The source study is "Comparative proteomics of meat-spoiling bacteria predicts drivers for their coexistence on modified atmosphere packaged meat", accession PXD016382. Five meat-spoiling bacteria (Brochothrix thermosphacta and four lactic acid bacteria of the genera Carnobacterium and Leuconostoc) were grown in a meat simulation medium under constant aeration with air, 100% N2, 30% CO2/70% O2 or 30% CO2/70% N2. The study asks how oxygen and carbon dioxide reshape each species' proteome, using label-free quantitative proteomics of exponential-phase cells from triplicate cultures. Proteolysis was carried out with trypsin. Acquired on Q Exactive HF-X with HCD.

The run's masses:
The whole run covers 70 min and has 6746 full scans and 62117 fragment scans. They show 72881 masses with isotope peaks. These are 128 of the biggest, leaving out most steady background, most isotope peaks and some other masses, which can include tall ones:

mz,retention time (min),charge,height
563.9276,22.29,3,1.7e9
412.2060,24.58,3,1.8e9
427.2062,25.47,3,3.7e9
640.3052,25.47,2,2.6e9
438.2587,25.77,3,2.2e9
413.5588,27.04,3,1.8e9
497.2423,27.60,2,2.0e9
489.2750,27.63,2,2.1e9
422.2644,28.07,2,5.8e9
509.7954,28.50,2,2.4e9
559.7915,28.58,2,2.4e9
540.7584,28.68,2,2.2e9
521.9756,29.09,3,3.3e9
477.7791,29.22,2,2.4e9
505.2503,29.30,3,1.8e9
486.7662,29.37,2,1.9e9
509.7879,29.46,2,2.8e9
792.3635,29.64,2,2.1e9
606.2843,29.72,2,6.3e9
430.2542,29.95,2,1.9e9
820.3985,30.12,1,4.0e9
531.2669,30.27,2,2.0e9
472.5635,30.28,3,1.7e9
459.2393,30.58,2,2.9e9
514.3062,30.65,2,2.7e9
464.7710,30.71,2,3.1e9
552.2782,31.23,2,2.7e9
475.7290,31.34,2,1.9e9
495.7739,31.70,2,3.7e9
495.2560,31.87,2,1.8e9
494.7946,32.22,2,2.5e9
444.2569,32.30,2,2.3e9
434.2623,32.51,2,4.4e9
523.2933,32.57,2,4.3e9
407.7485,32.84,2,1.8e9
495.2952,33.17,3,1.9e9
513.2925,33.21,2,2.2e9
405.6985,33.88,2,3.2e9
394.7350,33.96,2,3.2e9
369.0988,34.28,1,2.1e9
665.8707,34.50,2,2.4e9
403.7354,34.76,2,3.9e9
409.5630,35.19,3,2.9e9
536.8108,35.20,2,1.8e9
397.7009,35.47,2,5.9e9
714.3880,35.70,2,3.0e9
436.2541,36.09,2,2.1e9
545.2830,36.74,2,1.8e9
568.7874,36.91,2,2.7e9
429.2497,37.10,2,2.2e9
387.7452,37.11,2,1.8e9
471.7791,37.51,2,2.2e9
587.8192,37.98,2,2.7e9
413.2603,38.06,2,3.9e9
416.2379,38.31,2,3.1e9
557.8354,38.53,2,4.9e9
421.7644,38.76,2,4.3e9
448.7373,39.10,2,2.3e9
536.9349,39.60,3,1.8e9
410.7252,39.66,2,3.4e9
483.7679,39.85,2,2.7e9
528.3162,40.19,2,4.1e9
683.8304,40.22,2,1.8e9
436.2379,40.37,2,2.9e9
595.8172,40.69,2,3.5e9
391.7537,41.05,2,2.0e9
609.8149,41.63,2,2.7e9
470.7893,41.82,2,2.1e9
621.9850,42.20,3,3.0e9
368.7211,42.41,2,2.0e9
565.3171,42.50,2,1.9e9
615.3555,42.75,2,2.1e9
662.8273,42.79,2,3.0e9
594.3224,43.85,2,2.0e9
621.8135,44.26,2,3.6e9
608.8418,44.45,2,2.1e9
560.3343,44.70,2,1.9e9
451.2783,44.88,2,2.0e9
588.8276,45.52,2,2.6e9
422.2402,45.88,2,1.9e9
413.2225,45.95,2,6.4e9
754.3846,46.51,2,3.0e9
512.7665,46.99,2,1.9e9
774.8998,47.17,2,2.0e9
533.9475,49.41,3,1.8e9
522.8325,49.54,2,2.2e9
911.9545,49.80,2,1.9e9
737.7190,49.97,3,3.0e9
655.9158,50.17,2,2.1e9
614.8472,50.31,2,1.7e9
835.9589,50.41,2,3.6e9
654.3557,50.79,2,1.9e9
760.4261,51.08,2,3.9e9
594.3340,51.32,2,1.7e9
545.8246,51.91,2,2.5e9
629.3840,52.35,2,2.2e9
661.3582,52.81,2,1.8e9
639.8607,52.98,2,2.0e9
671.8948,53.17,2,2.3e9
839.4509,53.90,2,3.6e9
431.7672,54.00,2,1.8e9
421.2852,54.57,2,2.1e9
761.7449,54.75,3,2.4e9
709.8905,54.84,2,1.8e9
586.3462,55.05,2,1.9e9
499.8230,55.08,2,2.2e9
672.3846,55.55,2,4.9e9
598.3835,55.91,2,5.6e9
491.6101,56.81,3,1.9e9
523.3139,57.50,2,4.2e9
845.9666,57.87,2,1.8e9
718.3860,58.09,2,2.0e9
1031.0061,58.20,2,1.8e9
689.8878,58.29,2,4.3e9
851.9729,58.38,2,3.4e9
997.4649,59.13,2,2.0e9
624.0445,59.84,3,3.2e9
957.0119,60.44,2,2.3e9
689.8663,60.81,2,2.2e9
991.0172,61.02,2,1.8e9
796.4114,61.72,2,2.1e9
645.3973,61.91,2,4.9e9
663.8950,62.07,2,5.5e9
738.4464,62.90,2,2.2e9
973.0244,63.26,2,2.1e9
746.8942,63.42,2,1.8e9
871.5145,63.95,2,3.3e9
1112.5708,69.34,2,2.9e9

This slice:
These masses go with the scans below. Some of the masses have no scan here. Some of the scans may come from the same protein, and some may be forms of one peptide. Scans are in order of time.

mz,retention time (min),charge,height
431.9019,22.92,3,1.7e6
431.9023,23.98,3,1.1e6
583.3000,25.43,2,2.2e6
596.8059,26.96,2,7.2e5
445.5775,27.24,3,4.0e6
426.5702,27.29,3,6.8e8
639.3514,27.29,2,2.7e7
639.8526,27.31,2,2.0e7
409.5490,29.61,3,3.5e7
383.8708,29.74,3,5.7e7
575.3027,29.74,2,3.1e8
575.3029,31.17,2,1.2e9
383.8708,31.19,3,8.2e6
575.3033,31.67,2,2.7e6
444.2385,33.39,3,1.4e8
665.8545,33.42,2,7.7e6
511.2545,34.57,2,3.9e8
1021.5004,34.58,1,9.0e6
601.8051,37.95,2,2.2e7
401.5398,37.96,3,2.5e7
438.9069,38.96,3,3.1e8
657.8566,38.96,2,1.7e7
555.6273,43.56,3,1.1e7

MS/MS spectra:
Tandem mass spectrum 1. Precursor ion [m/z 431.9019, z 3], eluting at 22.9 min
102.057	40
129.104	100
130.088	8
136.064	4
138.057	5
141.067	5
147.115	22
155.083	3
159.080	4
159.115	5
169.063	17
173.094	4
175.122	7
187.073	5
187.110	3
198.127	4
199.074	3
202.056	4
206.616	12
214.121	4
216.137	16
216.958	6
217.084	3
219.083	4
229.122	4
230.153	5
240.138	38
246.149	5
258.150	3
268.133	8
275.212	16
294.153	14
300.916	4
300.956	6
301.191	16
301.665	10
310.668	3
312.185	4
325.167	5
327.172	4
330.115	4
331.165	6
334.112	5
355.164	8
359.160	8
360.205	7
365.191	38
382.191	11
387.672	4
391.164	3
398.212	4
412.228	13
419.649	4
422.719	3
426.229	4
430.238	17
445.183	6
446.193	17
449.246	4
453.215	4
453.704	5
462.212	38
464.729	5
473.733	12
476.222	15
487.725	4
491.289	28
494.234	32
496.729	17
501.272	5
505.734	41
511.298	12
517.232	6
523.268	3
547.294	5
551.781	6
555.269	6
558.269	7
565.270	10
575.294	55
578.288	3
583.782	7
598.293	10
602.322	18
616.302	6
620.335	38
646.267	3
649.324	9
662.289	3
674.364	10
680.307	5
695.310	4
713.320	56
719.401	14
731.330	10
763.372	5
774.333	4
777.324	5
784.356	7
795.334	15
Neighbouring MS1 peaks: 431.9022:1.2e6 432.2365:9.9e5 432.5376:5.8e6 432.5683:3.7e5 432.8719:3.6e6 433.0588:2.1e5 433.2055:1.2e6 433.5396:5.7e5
Call: KM(+15.99)DALVESEKK, very strong, 99%
From: Small ribosomal subunit protein uS19 (rpsS, A0A2R7ZUA7)
Peak identities: {"y1": 147.115, "y2": 275.212, "y4": 491.289, "y4++": 246.149, "y5": 620.335, "y5++": 310.668, "y6": 719.401, "y6++": 360.205, "b4": 462.212, "b5": 575.294, "b6": 674.364, "y1-H2O": 129.104, "y1-NH3": 130.088, "y5-H2O": 602.322, "y5-H2O++": 301.665, "y9-NH3++": 501.272, "b3-CH4SO": 327.172, "b4-NH3": 445.183, "b5-CH4SO": 511.298, "b5-NH3": 558.269, "parent-NH3+++": 426.229, "internal-M(+15.99)DA": 334.112, "imm. E": 102.057}
Probably mixed in: EGVSKDDAEAM(+15.99)K/3 at m/z 432.54, with b2 187.073, y2 294.153, y3 365.191, y4 494.234, y5 565.270, b6 616.302, b7 731.330, y7 795.334

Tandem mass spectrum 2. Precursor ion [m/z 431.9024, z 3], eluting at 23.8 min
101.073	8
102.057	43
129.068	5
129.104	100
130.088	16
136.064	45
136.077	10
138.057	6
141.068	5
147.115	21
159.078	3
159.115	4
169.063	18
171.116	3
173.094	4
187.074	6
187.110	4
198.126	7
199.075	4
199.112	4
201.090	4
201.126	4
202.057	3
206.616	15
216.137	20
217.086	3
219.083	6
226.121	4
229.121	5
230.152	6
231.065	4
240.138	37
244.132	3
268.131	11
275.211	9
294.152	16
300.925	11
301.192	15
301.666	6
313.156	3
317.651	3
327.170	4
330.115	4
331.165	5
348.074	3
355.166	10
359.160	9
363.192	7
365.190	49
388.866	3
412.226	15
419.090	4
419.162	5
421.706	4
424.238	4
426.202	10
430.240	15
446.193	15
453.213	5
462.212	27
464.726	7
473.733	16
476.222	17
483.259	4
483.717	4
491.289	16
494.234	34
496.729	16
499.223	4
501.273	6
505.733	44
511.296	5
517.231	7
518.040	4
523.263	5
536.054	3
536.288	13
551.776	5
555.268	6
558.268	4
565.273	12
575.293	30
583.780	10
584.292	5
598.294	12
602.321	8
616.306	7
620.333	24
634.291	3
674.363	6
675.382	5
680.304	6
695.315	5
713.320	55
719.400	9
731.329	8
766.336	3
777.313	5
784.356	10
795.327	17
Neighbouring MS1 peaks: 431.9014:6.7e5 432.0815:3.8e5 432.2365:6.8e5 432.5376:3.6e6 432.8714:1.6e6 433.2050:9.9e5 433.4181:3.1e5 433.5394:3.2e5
The same precursor as scan 1. Recurring here: scan 1's b4, b5, b6, y1, y2, y4, y5 and y6.
Call: KM(+15.99)DALVESEKK, strong, 90%
From: Small ribosomal subunit protein uS19 (rpsS, A0A2R7ZUA7)
Peak identities: {"y1": 147.115, "y2": 275.211, "y4": 491.289, "y5": 620.333, "y6": 719.400, "b4": 462.212, "b5": 575.293, "b6": 674.363, "y1-H2O": 129.104, "y1-NH3": 130.088, "y5-H2O": 602.321, "y5-H2O++": 301.666, "y9-NH3++": 501.273, "b3-CH4SO": 327.170, "b5-CH4SO": 511.296, "b5-NH3": 558.268, "imm. E": 102.057}
Probably mixed in: EGVSKDDAEAM(+15.99)K/3 at m/z 432.54, with b2 187.074, y2 294.152, y3 365.190, y4 494.234, y5 565.273, y6 680.304, b7 731.329, y7 795.327

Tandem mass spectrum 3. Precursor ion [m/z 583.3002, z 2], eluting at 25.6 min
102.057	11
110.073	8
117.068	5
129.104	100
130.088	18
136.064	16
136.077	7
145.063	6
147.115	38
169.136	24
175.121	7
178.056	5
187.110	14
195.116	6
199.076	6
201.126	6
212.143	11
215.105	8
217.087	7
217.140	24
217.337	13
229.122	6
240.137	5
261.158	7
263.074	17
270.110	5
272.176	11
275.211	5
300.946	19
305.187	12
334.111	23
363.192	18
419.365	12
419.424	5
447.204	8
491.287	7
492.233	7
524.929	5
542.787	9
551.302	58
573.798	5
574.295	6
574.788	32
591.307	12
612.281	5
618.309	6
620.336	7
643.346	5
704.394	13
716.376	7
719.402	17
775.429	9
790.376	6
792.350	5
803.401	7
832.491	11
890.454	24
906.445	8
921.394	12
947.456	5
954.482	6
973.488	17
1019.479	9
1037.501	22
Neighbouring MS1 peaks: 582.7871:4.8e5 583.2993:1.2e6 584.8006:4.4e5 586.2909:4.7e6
Compared with scan 1, the neutral mass is about 128.10 Da lighter. Shared peaks include that scan's y1. Moved by the same mass: scan 1's y4 to 363.192 (y3 here), y5 to 492.233 (y4 here), y6 to 591.307 (y5 here).
Call: KM(+15.99)DALVESEK, weak, 60% / M(+15.99)DALVESEKK, weak, 40%
From: Small ribosomal subunit protein uS19 (rpsS, A0A2R7ZUA7), if the peptide is right
Peak identities under the best match: {"y1": 147.115, "y3": 363.192, "y4": 492.233, "y5": 591.307, "y6": 704.394, "y7": 775.429, "y8": 890.454, "y9": 1037.501, "b7": 803.401, "b9": 1019.479, "y1-H2O": 129.104, "y1-NH3": 130.088, "b2-CH4SO": 212.143, "parent-CH4SO++": 551.302, "parent-H2O++": 574.295, "parent-NH3++": 574.788, "internal-M(+15.99)DA": 334.111, "imm. E": 102.057}

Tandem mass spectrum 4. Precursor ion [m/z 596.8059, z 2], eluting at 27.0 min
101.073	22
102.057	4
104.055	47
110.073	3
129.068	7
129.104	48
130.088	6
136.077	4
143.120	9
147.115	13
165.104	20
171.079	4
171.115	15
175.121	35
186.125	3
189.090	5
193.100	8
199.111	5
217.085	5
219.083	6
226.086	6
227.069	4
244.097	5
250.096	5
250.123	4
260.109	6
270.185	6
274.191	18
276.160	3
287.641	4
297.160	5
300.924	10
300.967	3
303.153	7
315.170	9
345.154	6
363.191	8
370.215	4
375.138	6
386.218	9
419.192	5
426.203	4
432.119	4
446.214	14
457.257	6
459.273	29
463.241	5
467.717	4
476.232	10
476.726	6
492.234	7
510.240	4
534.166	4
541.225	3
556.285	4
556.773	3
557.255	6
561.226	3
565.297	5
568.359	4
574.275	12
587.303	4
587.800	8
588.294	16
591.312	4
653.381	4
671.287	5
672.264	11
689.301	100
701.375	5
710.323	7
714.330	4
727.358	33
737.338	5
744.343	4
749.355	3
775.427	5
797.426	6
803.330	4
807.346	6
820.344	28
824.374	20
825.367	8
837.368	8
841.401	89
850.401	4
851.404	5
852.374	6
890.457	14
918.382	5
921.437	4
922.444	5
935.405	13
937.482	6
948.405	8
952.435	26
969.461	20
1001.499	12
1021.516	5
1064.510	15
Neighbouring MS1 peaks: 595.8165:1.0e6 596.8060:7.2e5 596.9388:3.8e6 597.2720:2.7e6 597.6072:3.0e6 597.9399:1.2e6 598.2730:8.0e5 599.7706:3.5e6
Call: no reliable match

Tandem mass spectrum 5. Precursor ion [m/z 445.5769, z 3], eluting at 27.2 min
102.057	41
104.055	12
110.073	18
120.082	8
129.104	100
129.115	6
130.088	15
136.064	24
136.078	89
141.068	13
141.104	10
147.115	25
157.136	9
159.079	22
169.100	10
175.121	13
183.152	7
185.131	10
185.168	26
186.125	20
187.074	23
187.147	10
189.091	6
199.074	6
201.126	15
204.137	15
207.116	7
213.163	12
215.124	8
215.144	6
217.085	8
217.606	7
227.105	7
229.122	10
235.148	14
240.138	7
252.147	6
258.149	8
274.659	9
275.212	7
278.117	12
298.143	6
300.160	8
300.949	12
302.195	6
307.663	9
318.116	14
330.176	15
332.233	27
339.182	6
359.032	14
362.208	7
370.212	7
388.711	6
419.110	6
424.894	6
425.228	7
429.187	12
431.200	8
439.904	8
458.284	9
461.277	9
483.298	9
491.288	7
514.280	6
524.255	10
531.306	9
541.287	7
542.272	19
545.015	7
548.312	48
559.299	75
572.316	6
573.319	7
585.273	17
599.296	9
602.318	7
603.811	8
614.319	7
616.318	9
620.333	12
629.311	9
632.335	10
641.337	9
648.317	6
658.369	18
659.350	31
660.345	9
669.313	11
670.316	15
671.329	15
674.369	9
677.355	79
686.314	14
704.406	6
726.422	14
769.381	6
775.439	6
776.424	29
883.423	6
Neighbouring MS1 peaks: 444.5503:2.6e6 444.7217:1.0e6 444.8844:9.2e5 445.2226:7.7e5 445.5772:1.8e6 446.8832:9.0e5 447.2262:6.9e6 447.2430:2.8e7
Call: KMDALVESEK(+57.02)K, moderate, 65% / KMDALVESE(+57.02)KK, very weak, 5% / something else, very weak, 30%
From: Small ribosomal subunit protein uS19 (rpsS, A0A2R7ZUA7), if the peptide is right
Peak identities under the best match: {"y1": 147.115, "y2": 332.233, "y3": 461.277, "y4": 548.312, "y4++": 274.659, "y5": 677.355, "y5++": 339.182, "y6": 776.424, "y10++": 603.811, "b5": 559.299, "b6": 658.369, "y1-H2O": 129.104, "y1-NH3": 130.088, "y5-H2O": 659.350, "y5-H2O++": 330.176, "b4-NH3": 429.187, "b5-H2O": 541.287, "b5-NH3": 542.272, "b6-NH3": 641.337, "a5": 531.306, "parent-NH3+++": 439.904, "internal-DAL": 300.160, "internal-MDA": 318.116, "internal-MDAL": 431.200, "imm. E": 102.057, "imm. M": 104.055}

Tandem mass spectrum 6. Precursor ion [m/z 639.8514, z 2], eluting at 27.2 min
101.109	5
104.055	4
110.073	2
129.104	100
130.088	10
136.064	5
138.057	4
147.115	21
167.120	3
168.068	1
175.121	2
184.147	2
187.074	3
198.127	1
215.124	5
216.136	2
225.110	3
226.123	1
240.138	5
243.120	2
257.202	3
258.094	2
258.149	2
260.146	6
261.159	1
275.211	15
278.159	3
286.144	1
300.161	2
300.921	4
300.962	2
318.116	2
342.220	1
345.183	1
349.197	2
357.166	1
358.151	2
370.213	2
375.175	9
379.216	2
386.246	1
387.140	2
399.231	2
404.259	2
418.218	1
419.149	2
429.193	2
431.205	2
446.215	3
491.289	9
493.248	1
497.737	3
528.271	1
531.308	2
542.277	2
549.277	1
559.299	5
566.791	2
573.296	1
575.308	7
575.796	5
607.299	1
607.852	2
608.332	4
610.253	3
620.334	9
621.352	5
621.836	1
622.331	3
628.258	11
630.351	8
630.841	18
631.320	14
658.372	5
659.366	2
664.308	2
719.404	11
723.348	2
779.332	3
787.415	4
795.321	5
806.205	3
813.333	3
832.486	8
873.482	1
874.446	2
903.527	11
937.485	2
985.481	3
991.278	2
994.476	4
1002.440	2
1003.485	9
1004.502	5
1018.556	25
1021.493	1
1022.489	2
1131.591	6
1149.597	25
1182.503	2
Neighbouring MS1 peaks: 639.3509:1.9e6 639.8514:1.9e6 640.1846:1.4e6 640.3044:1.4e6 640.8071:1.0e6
Call: KMDALVESEKK selected as M+1, very strong, 99%
From: Small ribosomal subunit protein uS19 (rpsS, A0A2R7ZUA7)
Peak identities: {"y1": 147.115, "y2": 275.211, "y3": 404.259, "y4": 491.289, "y5": 620.334, "y6": 719.404, "y7": 832.486, "y8": 903.527, "y9": 1018.556, "y10": 1149.597, "y10++": 575.308, "b2": 260.146, "b3": 375.175, "b4": 446.215, "b5": 559.299, "b6": 658.372, "b7": 787.415, "b8": 874.446, "b9": 1003.485, "b10": 1131.591, "y1-H2O": 129.104, "y1-NH3": 130.088, "y2-H2O": 257.202, "y3-H2O": 386.246, "y10-NH3++": 566.791, "b2-NH3": 243.120, "b3-H2O": 357.166, "b3-NH3": 358.151, "b5-NH3": 542.277, "b9-H2O": 985.481, "b9-H2O++": 493.248, "a1": 101.109, "a4": 418.218, "parent-H2O++": 630.351, "parent-NH3++": 630.841, "internal-DA": 187.074, "internal-EK-H2O": 240.138, "internal-EK": 258.149, "internal-DAL": 300.161, "internal-MDA": 318.116, "internal-SEK": 345.183, "internal-DALV": 399.231, "internal-MDAL": 431.205, "imm. M": 104.055}

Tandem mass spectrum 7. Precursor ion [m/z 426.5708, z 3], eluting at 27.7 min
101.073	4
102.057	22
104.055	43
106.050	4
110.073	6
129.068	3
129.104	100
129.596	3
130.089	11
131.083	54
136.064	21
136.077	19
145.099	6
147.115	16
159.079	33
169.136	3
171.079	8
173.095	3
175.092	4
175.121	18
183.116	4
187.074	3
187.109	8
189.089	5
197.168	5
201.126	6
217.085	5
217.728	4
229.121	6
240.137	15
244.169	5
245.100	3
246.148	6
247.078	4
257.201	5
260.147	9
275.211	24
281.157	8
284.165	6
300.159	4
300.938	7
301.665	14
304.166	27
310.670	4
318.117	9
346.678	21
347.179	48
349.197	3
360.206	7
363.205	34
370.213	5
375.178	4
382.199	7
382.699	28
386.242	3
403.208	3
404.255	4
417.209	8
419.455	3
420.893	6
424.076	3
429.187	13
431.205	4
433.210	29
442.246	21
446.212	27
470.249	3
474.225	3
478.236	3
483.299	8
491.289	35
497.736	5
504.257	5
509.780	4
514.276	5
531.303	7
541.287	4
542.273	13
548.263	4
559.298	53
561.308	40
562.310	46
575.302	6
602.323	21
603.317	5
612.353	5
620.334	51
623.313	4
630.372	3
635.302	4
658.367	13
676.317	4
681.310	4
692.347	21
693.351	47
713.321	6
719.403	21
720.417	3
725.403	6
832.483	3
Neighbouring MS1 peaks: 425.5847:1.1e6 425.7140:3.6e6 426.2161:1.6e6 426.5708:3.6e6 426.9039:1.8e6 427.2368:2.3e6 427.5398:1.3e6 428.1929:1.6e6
Against scan 1, this peptide measures about 15.99 Da lighter. Recurring here: that scan's y1, y2, y4, y4++, y5, y5++, y6 and y6++. Shifted by that mass: that scan's b4 to 446.212, b5 to 559.298, b6 to 658.367.
Call: KMDALVESEKK, very strong, 99%
From: Small ribosomal subunit protein uS19 (rpsS, A0A2R7ZUA7)
Peak identities: {"y1": 147.115, "y2": 275.211, "y3": 404.255, "y4": 491.289, "y4++": 246.148, "y5": 620.334, "y5++": 310.670, "y6": 719.403, "y6++": 360.206, "y7": 832.483, "y9++": 509.780, "y10++": 575.302, "b2": 260.147, "b3": 375.178, "b4": 446.212, "b5": 559.298, "b6": 658.367, "y1-H2O": 129.104, "y1-NH3": 130.089, "y2-H2O": 257.201, "y2-NH3++": 129.596, "y3-H2O": 386.242, "y5-H2O": 602.323, "y5-H2O++": 301.665, "b4-NH3": 429.187, "b5-H2O": 541.287, "b5-NH3": 542.273, "a3": 347.179, "a5": 531.303, "a6": 630.372, "parent-NH3+++": 420.893, "internal-DAL": 300.159, "internal-MDA": 318.117, "internal-MDAL": 431.205, "internal-ESEK": 474.225, "imm. E": 102.057, "imm. M": 104.055}

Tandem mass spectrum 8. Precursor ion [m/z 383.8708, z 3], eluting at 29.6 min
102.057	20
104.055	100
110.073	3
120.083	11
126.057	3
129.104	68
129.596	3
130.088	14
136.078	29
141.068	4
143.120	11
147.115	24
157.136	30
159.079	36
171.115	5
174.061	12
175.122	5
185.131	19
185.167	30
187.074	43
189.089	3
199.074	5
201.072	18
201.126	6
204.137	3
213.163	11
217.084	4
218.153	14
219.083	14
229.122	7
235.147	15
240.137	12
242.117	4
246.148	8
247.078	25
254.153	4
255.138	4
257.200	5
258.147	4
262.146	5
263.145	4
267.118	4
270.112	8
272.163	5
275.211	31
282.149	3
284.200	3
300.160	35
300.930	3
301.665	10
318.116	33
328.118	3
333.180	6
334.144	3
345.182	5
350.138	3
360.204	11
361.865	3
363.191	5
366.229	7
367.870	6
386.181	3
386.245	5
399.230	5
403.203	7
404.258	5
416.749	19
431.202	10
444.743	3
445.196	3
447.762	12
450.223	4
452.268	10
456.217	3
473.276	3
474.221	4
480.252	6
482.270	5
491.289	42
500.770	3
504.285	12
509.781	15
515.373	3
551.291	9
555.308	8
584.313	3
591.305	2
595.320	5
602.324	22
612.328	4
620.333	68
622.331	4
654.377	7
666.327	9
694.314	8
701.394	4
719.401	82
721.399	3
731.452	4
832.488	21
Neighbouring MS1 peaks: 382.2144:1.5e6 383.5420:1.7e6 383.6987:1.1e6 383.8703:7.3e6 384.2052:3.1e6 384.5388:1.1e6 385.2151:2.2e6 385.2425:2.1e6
Compared with scan 7, this peptide measures about 128.10 Da lighter. Shared peaks include scan 7's y3, y4, y4++, y5, y6, y6++, y7 and y9++. Shifted by that mass: that scan's b3 to 247.078 (b2 here), b4 to 318.116 (b3 here), b5 to 431.202 (b4 here).
Call: MDALVESEKK, very strong, 99%
From: Small ribosomal subunit protein uS19 (rpsS, A0A2R7ZUA7)
Peak identities: {"y1": 147.115, "y2": 275.211, "y3": 404.258, "y4": 491.289, "y4++": 246.148, "y5": 620.333, "y6": 719.401, "y6++": 360.204, "y7": 832.488, "y7++": 416.749, "y8++": 452.268, "y9++": 509.781, "b2": 247.078, "b3": 318.116, "b4": 431.202, "y1-H2O": 129.104, "y1-NH3": 130.088, "y2-H2O": 257.200, "y2-NH3++": 129.596, "y3-H2O": 386.245, "y4-H2O": 473.276, "y5-H2O": 602.324, "y5-H2O++": 301.665, "y6-H2O": 701.394, "a2": 219.083, "a4": 403.203, "internal-AL-CO": 157.136, "internal-DA-CO": 159.079, "internal-AL": 185.131, "internal-LV-CO": 185.167, "internal-DA": 187.074, "internal-ES-CO": 189.089, "internal-ES-H2O": 199.074, "internal-VE-CO": 201.126, "internal-LV": 213.163, "internal-ES": 217.084, "internal-VE": 229.122, "internal-EK-H2O": 240.137, "internal-EK": 258.147, "internal-ALV": 284.200, "internal-DAL": 300.160, "internal-SEK": 345.182, "internal-DALV": 399.230, "internal-VESE": 445.196, "imm. E": 102.057, "imm. M": 104.055}

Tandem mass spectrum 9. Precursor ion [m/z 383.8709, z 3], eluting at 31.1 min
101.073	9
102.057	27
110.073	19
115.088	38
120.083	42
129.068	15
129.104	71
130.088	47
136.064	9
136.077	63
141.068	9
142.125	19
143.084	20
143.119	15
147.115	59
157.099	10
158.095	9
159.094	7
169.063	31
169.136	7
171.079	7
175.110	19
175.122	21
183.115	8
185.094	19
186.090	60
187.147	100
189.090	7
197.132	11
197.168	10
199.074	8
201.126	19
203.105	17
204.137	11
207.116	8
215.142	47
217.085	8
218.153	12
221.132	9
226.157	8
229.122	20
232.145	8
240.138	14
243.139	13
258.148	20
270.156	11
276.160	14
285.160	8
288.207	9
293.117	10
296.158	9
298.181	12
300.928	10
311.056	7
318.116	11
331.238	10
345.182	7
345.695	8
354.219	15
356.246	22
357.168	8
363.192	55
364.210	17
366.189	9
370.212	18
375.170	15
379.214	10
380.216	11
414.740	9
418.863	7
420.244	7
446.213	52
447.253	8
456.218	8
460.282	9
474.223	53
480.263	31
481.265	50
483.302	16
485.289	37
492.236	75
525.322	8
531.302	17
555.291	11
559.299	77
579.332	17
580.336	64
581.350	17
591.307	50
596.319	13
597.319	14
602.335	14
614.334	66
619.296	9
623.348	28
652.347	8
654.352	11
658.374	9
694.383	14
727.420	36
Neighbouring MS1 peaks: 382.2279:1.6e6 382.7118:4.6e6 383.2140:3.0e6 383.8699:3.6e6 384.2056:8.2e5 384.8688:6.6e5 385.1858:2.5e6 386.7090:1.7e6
Compared with scan 7, the neutral mass is about 128.10 Da lighter. Recurring here: scan 7's b4, b5, b6 and y1. Moved by the same mass, divided by the ion's charge: scan 7's y3 to 276.160 (y2 here), y4 to 363.192 (y3 here), y5 to 492.236 (y4 here), y6 to 591.307 (y5 here), y6++ to 296.158 (y5++ here).
Call: KMDALVESEK, very strong, 99%
From: Small ribosomal subunit protein uS19 (rpsS, A0A2R7ZUA7)
Peak identities: {"y1": 147.115, "y2": 276.160, "y3": 363.192, "y4": 492.236, "y5": 591.307, "y5++": 296.158, "b4": 446.213, "b5": 559.299, "b6": 658.374, "y1-H2O": 129.104, "y1-NH3": 130.088, "y2-H2O": 258.148, "y3-H2O": 345.182, "y4-H2O": 474.223, "y7-H2O++": 379.214, "b3-H2O": 357.168, "a5": 531.302, "internal-MDA": 318.116, "imm. E": 102.057}

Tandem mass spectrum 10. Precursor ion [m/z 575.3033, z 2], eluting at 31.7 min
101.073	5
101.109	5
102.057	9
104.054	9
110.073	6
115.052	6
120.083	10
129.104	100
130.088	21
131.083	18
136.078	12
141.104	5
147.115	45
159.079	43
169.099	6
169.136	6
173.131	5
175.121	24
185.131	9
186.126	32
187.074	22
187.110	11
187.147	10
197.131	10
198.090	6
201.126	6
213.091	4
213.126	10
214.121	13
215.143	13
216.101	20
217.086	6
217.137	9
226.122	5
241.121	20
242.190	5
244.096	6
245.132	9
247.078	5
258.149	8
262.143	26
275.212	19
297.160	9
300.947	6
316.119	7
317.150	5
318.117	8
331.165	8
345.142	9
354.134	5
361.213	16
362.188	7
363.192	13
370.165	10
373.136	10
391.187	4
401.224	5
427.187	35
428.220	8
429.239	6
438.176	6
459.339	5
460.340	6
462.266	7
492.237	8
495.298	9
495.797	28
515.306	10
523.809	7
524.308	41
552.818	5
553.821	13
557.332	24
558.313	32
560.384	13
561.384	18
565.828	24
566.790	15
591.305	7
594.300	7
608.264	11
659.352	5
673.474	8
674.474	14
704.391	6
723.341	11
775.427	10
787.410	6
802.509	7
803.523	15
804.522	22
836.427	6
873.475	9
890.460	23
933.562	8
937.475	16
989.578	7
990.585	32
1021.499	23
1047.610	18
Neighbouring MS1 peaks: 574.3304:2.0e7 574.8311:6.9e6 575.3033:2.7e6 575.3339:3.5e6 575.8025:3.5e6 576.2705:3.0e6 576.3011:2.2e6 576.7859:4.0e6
Same neutral mass as scan 9, in a different charge state. Recurring here: scan 9's y1, y3, y4 and y5.
Call: KMDALVESEK, strong, 90%
From: Small ribosomal subunit protein uS19 (rpsS, A0A2R7ZUA7)
Peak identities: {"y1": 147.115, "y3": 363.192, "y4": 492.237, "y5": 591.305, "y6": 704.391, "y7": 775.427, "y8": 890.460, "y9": 1021.499, "b7": 787.410, "y1-H2O": 129.104, "y1-NH3": 130.088, "y2-H2O": 258.149, "a1": 101.109, "parent-NH3++": 566.790, "imm. E": 102.057, "imm. M": 104.054}
Probably mixed in: TGGEELTALKK/2 at m/z 573.83, with b2 159.079, b3 216.101, y2 275.212, b4 345.142, y5 560.384, y6 673.474, y7 802.509

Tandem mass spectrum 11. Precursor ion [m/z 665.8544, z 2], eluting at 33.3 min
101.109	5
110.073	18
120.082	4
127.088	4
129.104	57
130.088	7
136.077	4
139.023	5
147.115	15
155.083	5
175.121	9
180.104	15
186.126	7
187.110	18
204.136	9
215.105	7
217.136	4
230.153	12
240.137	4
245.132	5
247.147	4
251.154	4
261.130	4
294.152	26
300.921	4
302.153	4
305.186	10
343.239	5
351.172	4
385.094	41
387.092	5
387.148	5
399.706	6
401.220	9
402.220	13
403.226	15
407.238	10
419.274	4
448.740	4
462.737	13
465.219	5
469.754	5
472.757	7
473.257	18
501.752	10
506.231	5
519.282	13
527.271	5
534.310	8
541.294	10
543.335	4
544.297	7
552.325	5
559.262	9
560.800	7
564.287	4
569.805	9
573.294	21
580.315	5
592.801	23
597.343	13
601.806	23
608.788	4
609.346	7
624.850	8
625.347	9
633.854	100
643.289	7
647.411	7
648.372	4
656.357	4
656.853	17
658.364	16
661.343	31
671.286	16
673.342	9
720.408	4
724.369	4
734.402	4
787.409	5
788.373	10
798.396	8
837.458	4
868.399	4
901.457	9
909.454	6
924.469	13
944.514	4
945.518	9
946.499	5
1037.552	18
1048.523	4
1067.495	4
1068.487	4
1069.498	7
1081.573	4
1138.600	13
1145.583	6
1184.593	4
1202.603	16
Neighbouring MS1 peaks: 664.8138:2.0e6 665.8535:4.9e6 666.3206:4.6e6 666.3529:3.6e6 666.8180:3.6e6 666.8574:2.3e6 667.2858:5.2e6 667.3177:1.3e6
Call: KGPFIDEHLM(+15.99)K, very strong, 99%
From: Small ribosomal subunit protein uS19 (rpsS, A0A2R7ZUA7)
Peak identities: {"y1": 147.115, "y2": 294.152, "y3": 407.238, "y4": 544.297, "y5": 673.342, "y6": 788.373, "y7": 901.457, "y8": 1048.523, "y9": 1145.583, "y9++": 573.294, "y10": 1202.603, "y10++": 601.806, "b2": 186.126, "b5": 543.335, "b6": 658.364, "b7": 787.409, "b8": 924.469, "b8++": 462.737, "b9": 1037.552, "b9++": 519.282, "b10": 1184.593, "b10++": 592.801, "y1-H2O": 129.104, "y1-NH3": 130.088, "y2-CH4SO": 230.153, "y3-CH4SO": 343.239, "y4-NH3": 527.271, "y5-CH4SO": 609.346, "y6-CH4SO": 724.369, "y7-CH4SO": 837.458, "y9-CH4SO++": 541.294, "y9-H2O++": 564.287, "y10-CH4SO": 1138.600, "y10-CH4SO++": 569.805, "a1": 101.109, "parent-CH4SO++": 633.854, "parent-H2O++": 656.853, "internal-GPF": 302.153, "imm. H": 110.073, "imm. F": 120.082}

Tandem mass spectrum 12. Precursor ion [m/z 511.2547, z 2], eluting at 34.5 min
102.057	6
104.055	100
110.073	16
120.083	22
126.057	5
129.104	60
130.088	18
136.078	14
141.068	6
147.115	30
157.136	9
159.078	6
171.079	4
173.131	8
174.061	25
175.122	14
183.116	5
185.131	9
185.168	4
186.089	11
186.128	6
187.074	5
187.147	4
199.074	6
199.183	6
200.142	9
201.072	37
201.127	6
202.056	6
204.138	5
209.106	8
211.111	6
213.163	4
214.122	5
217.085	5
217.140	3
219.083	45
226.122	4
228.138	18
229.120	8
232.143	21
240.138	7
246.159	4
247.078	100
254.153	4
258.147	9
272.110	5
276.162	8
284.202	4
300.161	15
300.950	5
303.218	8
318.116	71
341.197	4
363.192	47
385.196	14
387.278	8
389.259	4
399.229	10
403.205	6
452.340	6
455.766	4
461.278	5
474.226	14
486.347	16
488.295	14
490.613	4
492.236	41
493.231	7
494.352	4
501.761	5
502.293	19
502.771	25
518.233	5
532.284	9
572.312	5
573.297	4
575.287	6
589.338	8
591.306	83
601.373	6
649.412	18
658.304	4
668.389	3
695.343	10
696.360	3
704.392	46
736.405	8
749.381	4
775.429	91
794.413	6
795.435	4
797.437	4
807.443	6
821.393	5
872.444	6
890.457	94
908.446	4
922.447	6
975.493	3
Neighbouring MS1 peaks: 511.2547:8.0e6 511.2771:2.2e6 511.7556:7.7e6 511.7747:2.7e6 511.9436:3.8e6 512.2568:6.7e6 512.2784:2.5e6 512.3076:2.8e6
Against scan 8, the neutral mass is about 128.10 Da lighter. The peaks in common include that scan's b2, b3 and y1. Shifted by that mass: scan 8's y3 to 276.162 (y2 here), y4 to 363.192 (y3 here), y5 to 492.236 (y4 here), y6 to 591.306 (y5 here), y7 to 704.392 (y6 here).
Call: MDALVESEK, very strong, 99%
From: Small ribosomal subunit protein uS19 (rpsS, A0A2R7ZUA7)
Peak identities: {"y1": 147.115, "y2": 276.162, "y3": 363.192, "y4": 492.236, "y5": 591.306, "y6": 704.392, "y7": 775.429, "y8": 890.457, "b2": 247.078, "b3": 318.116, "y1-H2O": 129.104, "y1-NH3": 130.088, "y2-H2O": 258.147, "y4-H2O": 474.226, "y5-H2O": 573.297, "y8-H2O": 872.444, "a2": 219.083, "internal-AL-CO": 157.136, "internal-DA-CO": 159.078, "internal-AL": 185.131, "internal-LV-CO": 185.168, "internal-DA": 187.074, "internal-ES-H2O": 199.074, "internal-VE-CO": 201.127, "internal-VE-H2O": 211.111, "internal-LV": 213.163, "internal-ES": 217.085, "internal-VE": 229.120, "internal-ALV": 284.202, "internal-DAL": 300.161, "internal-DALV": 399.229, "imm. E": 102.057, "imm. M": 104.055}
Probably mixed in: QSAFQNLSK/2 at m/z 511.77, with y4 461.278, y5 589.338, y6 736.405, y7 807.443

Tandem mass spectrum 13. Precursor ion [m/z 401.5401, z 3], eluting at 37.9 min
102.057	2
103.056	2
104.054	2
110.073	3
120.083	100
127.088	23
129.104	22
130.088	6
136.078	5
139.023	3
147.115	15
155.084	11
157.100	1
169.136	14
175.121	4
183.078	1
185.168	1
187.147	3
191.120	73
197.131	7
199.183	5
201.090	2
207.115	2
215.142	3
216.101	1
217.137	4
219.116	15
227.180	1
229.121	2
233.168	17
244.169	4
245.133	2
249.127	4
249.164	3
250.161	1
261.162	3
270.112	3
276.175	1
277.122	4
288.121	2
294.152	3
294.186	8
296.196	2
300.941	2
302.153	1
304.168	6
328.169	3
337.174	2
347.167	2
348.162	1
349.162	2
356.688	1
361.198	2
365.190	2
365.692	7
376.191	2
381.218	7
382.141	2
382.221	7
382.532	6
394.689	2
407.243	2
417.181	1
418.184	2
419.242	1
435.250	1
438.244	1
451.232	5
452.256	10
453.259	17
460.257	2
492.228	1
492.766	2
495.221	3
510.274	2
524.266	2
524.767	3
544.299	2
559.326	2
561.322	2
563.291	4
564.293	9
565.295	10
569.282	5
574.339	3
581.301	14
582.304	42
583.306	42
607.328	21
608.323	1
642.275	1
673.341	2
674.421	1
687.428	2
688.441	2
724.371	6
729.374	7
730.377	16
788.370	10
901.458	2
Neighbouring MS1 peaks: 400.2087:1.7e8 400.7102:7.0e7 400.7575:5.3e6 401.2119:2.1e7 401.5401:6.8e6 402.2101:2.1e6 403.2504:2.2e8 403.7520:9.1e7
Relative to scan 11, this peptide measures about 128.10 Da lighter. The peaks in common include scan 11's y1, y2, y4, y5, y6 and y7.
Call: GPFIDEHLM(+15.99)K, very strong, 99%
From: Small ribosomal subunit protein uS19 (rpsS, A0A2R7ZUA7)
Peak identities: {"y1": 147.115, "y2": 294.152, "y4": 544.299, "y5": 673.341, "y5++": 337.174, "y6": 788.370, "y6++": 394.689, "y7": 901.458, "y7++": 451.232, "y8++": 524.767, "y9+++": 382.532, "b2": 155.084, "b3": 302.153, "y1-H2O": 129.104, "y1-NH3": 130.088, "y2-NH3": 277.122, "y5-H2O++": 328.169, "y6-CH4SO": 724.371, "y8-CH4SO++": 492.766, "y9-H2O++": 564.293, "a2": 127.088, "internal-FID": 376.191, "internal-DEH": 382.141, "imm. E": 102.057, "imm. M": 104.054, "imm. H": 110.073, "imm. F": 120.083}
Probably mixed in: AFEASFK/2 at m/z 400.21, with b2 219.116, y2 294.186, b3 348.162, y3 381.218, y4 452.256, y5 581.301

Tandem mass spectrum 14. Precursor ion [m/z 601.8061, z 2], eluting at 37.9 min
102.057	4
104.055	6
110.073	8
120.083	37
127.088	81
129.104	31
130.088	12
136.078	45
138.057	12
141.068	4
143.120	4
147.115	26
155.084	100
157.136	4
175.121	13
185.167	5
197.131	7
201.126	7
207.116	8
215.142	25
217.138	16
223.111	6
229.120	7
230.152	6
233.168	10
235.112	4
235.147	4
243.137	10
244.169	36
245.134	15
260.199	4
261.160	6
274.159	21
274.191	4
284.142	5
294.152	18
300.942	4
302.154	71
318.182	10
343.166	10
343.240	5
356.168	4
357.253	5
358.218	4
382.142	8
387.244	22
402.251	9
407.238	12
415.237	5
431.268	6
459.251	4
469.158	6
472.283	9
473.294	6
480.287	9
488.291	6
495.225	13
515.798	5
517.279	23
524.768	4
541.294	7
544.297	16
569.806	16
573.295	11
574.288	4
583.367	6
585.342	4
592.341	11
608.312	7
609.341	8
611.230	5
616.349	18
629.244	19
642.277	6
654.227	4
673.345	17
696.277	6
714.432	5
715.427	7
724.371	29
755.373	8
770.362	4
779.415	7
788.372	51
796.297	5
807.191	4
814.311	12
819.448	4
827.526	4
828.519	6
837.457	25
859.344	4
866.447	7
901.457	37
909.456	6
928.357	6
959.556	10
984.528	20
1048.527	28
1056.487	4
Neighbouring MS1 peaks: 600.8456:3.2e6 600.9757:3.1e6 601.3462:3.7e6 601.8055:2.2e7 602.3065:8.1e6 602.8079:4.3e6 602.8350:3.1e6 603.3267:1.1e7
Same neutral mass as scan 13, at another charge and at about the same time. The peaks in common include scan 13's b3, y1, y2, y4, y5, y6, y7 and y8++.
Call: GPFIDEHLM(+15.99)K, very strong, 99%
From: Small ribosomal subunit protein uS19 (rpsS, A0A2R7ZUA7)
Peak identities: {"y1": 147.115, "y2": 294.152, "y3": 407.238, "y4": 544.297, "y5": 673.345, "y6": 788.372, "y7": 901.457, "y8": 1048.527, "y8++": 524.768, "y9++": 573.295, "b2": 155.084, "b3": 302.154, "b4": 415.237, "b8": 909.456, "b9": 1056.487, "y1-H2O": 129.104, "y1-NH3": 130.088, "y2-CH4SO": 230.152, "y3-CH4SO": 343.240, "y5-CH4SO": 609.341, "y6-CH4SO": 724.371, "y6-H2O": 770.362, "y7-CH4SO": 837.457, "y8-CH4SO": 984.528, "y9-CH4SO++": 541.294, "b3-H2O": 284.142, "a2": 127.088, "a3": 274.159, "a4": 387.244, "parent-CH4SO++": 569.806, "internal-ID-CO": 201.126, "internal-PF-CO": 217.138, "internal-ID": 229.120, "internal-PF": 245.134, "internal-PFI": 358.218, "internal-DEH": 382.142, "internal-IDEH": 495.225, "imm. E": 102.057, "imm. M": 104.055, "imm. H": 110.073, "imm. F": 120.083}

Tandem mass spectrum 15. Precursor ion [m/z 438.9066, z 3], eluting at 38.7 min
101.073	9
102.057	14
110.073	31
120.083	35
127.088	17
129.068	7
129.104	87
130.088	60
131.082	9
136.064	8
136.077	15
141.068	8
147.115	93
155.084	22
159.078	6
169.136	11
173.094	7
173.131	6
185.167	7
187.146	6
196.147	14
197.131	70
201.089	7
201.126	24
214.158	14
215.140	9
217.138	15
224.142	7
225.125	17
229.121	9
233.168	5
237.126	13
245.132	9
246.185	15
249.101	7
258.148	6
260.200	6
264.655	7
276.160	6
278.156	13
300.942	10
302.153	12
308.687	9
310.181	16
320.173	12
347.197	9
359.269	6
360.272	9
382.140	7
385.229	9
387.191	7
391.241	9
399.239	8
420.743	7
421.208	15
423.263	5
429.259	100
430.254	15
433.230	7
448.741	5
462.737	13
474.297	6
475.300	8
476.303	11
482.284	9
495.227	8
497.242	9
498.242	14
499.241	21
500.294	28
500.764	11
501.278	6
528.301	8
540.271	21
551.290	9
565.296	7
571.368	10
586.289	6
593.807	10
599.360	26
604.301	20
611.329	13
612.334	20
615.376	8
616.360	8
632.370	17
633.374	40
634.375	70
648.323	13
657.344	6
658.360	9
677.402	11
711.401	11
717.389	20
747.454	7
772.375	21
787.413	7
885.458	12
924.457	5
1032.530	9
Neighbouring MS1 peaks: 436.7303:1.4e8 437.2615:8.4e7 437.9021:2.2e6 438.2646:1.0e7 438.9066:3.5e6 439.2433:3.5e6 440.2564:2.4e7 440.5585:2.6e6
Compared with scan 11, this peptide measures about 16.00 Da lighter. The peaks in common include that scan's b6, b7, b8++ and y1. Shifted by that mass: that scan's y2 to 278.156, y3 to 391.241, y4 to 528.301, y5 to 657.344, y6 to 772.375.
Call: KGPFIDEHLMK, very strong, 99%
From: Small ribosomal subunit protein uS19 (rpsS, A0A2R7ZUA7)
Peak identities: {"y1": 147.115, "y2": 278.156, "y3": 391.241, "y4": 528.301, "y4++": 264.655, "y5": 657.344, "y6": 772.375, "y7": 885.458, "y8": 1032.530, "y9++": 565.296, "y10++": 593.807, "b4": 430.254, "b6": 658.360, "b7": 787.413, "b8++": 462.737, "y1-H2O": 129.104, "y1-NH3": 130.088, "y5-H2O++": 320.173, "parent-NH3+++": 433.230, "internal-GPF": 302.153, "internal-DEH": 382.140, "internal-IDEH": 495.227, "imm. E": 102.057, "imm. H": 110.073, "imm. F": 120.083}

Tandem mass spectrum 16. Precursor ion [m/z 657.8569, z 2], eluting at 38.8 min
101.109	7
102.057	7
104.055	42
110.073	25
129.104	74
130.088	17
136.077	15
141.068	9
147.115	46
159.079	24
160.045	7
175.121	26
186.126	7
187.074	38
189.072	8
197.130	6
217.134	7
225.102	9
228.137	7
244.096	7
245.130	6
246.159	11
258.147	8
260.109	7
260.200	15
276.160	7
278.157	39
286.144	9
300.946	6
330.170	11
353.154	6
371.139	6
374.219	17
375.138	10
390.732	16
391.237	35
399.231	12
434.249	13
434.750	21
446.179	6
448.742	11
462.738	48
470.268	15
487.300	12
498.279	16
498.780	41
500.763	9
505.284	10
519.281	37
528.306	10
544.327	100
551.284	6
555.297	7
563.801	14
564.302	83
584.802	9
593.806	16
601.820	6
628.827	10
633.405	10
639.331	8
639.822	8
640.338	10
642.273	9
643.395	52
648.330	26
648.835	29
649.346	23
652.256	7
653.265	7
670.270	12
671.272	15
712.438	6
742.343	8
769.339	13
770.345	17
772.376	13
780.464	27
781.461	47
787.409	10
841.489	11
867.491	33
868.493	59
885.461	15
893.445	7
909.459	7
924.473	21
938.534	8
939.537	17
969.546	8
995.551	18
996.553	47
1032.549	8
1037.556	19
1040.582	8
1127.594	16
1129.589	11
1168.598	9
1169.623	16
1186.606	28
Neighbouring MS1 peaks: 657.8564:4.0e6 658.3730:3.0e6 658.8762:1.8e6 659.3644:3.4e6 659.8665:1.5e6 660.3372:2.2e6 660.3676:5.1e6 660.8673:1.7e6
Same neutral mass as scan 15, in a different charge state and at about the same time. Recurring here: scan 15's b7, b8++, y1, y2, y4, y6, y7 and y10++.
Call: KGPFIDEHLMK, very strong, 99%
From: Small ribosomal subunit protein uS19 (rpsS, A0A2R7ZUA7)
Peak identities: {"y1": 147.115, "y2": 278.157, "y4": 528.306, "y6": 772.376, "y7": 885.461, "y9": 1129.589, "y10": 1186.606, "y10++": 593.806, "b2": 186.126, "b7": 787.409, "b8": 924.473, "b8++": 462.738, "b9": 1037.556, "b9++": 519.281, "b10": 1168.598, "b10++": 584.802, "y1-H2O": 129.104, "y1-NH3": 130.088, "y3-NH3": 374.219, "y5-H2O": 639.331, "a1": 101.109, "parent-NH3++": 649.346, "imm. E": 102.057, "imm. M": 104.055, "imm. H": 110.073}

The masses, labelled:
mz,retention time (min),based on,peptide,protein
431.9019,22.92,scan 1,KM(+15.99)DALVESEKK,rpsS
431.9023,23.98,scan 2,KM(+15.99)DALVESEKK,rpsS
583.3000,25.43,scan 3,KM(+15.99)DALVESEK (uncertain),"rpsS, if the peptide is right"
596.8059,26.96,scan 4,not assigned,-
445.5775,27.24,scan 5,KMDALVESEK(+57.02)K (uncertain),"rpsS, if the peptide is right"
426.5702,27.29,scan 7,KMDALVESEKK,rpsS
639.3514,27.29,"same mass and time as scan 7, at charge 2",KMDALVESEKK,rpsS
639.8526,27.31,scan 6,KMDALVESEKK selected as M+1,rpsS
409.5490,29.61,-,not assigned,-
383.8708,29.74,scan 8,MDALVESEKK,rpsS
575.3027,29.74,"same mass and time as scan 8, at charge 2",MDALVESEKK,rpsS
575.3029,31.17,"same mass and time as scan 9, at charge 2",KMDALVESEK,rpsS
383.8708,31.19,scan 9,KMDALVESEK,rpsS
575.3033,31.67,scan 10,KMDALVESEK,rpsS
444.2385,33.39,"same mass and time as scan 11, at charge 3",KGPFIDEHLM(+15.99)K,rpsS
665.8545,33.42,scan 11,KGPFIDEHLM(+15.99)K,rpsS
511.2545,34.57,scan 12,MDALVESEK,rpsS
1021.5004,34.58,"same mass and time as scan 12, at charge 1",MDALVESEK,rpsS
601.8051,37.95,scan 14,GPFIDEHLM(+15.99)K,rpsS
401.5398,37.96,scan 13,GPFIDEHLM(+15.99)K,rpsS
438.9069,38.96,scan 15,KGPFIDEHLMK,rpsS
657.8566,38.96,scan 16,KGPFIDEHLMK,rpsS
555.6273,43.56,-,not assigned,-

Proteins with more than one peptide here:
- Scans 1, 2, 6, 7, 8, 9, 10, 11, 12, 13, 14, 15 and 16: 6 peptides of Small ribosomal subunit protein uS19 (rpsS, A0A2R7ZUA7). These scans cover residues 7-28 of its 92 residues. Scans 3 and 5 may belong here too.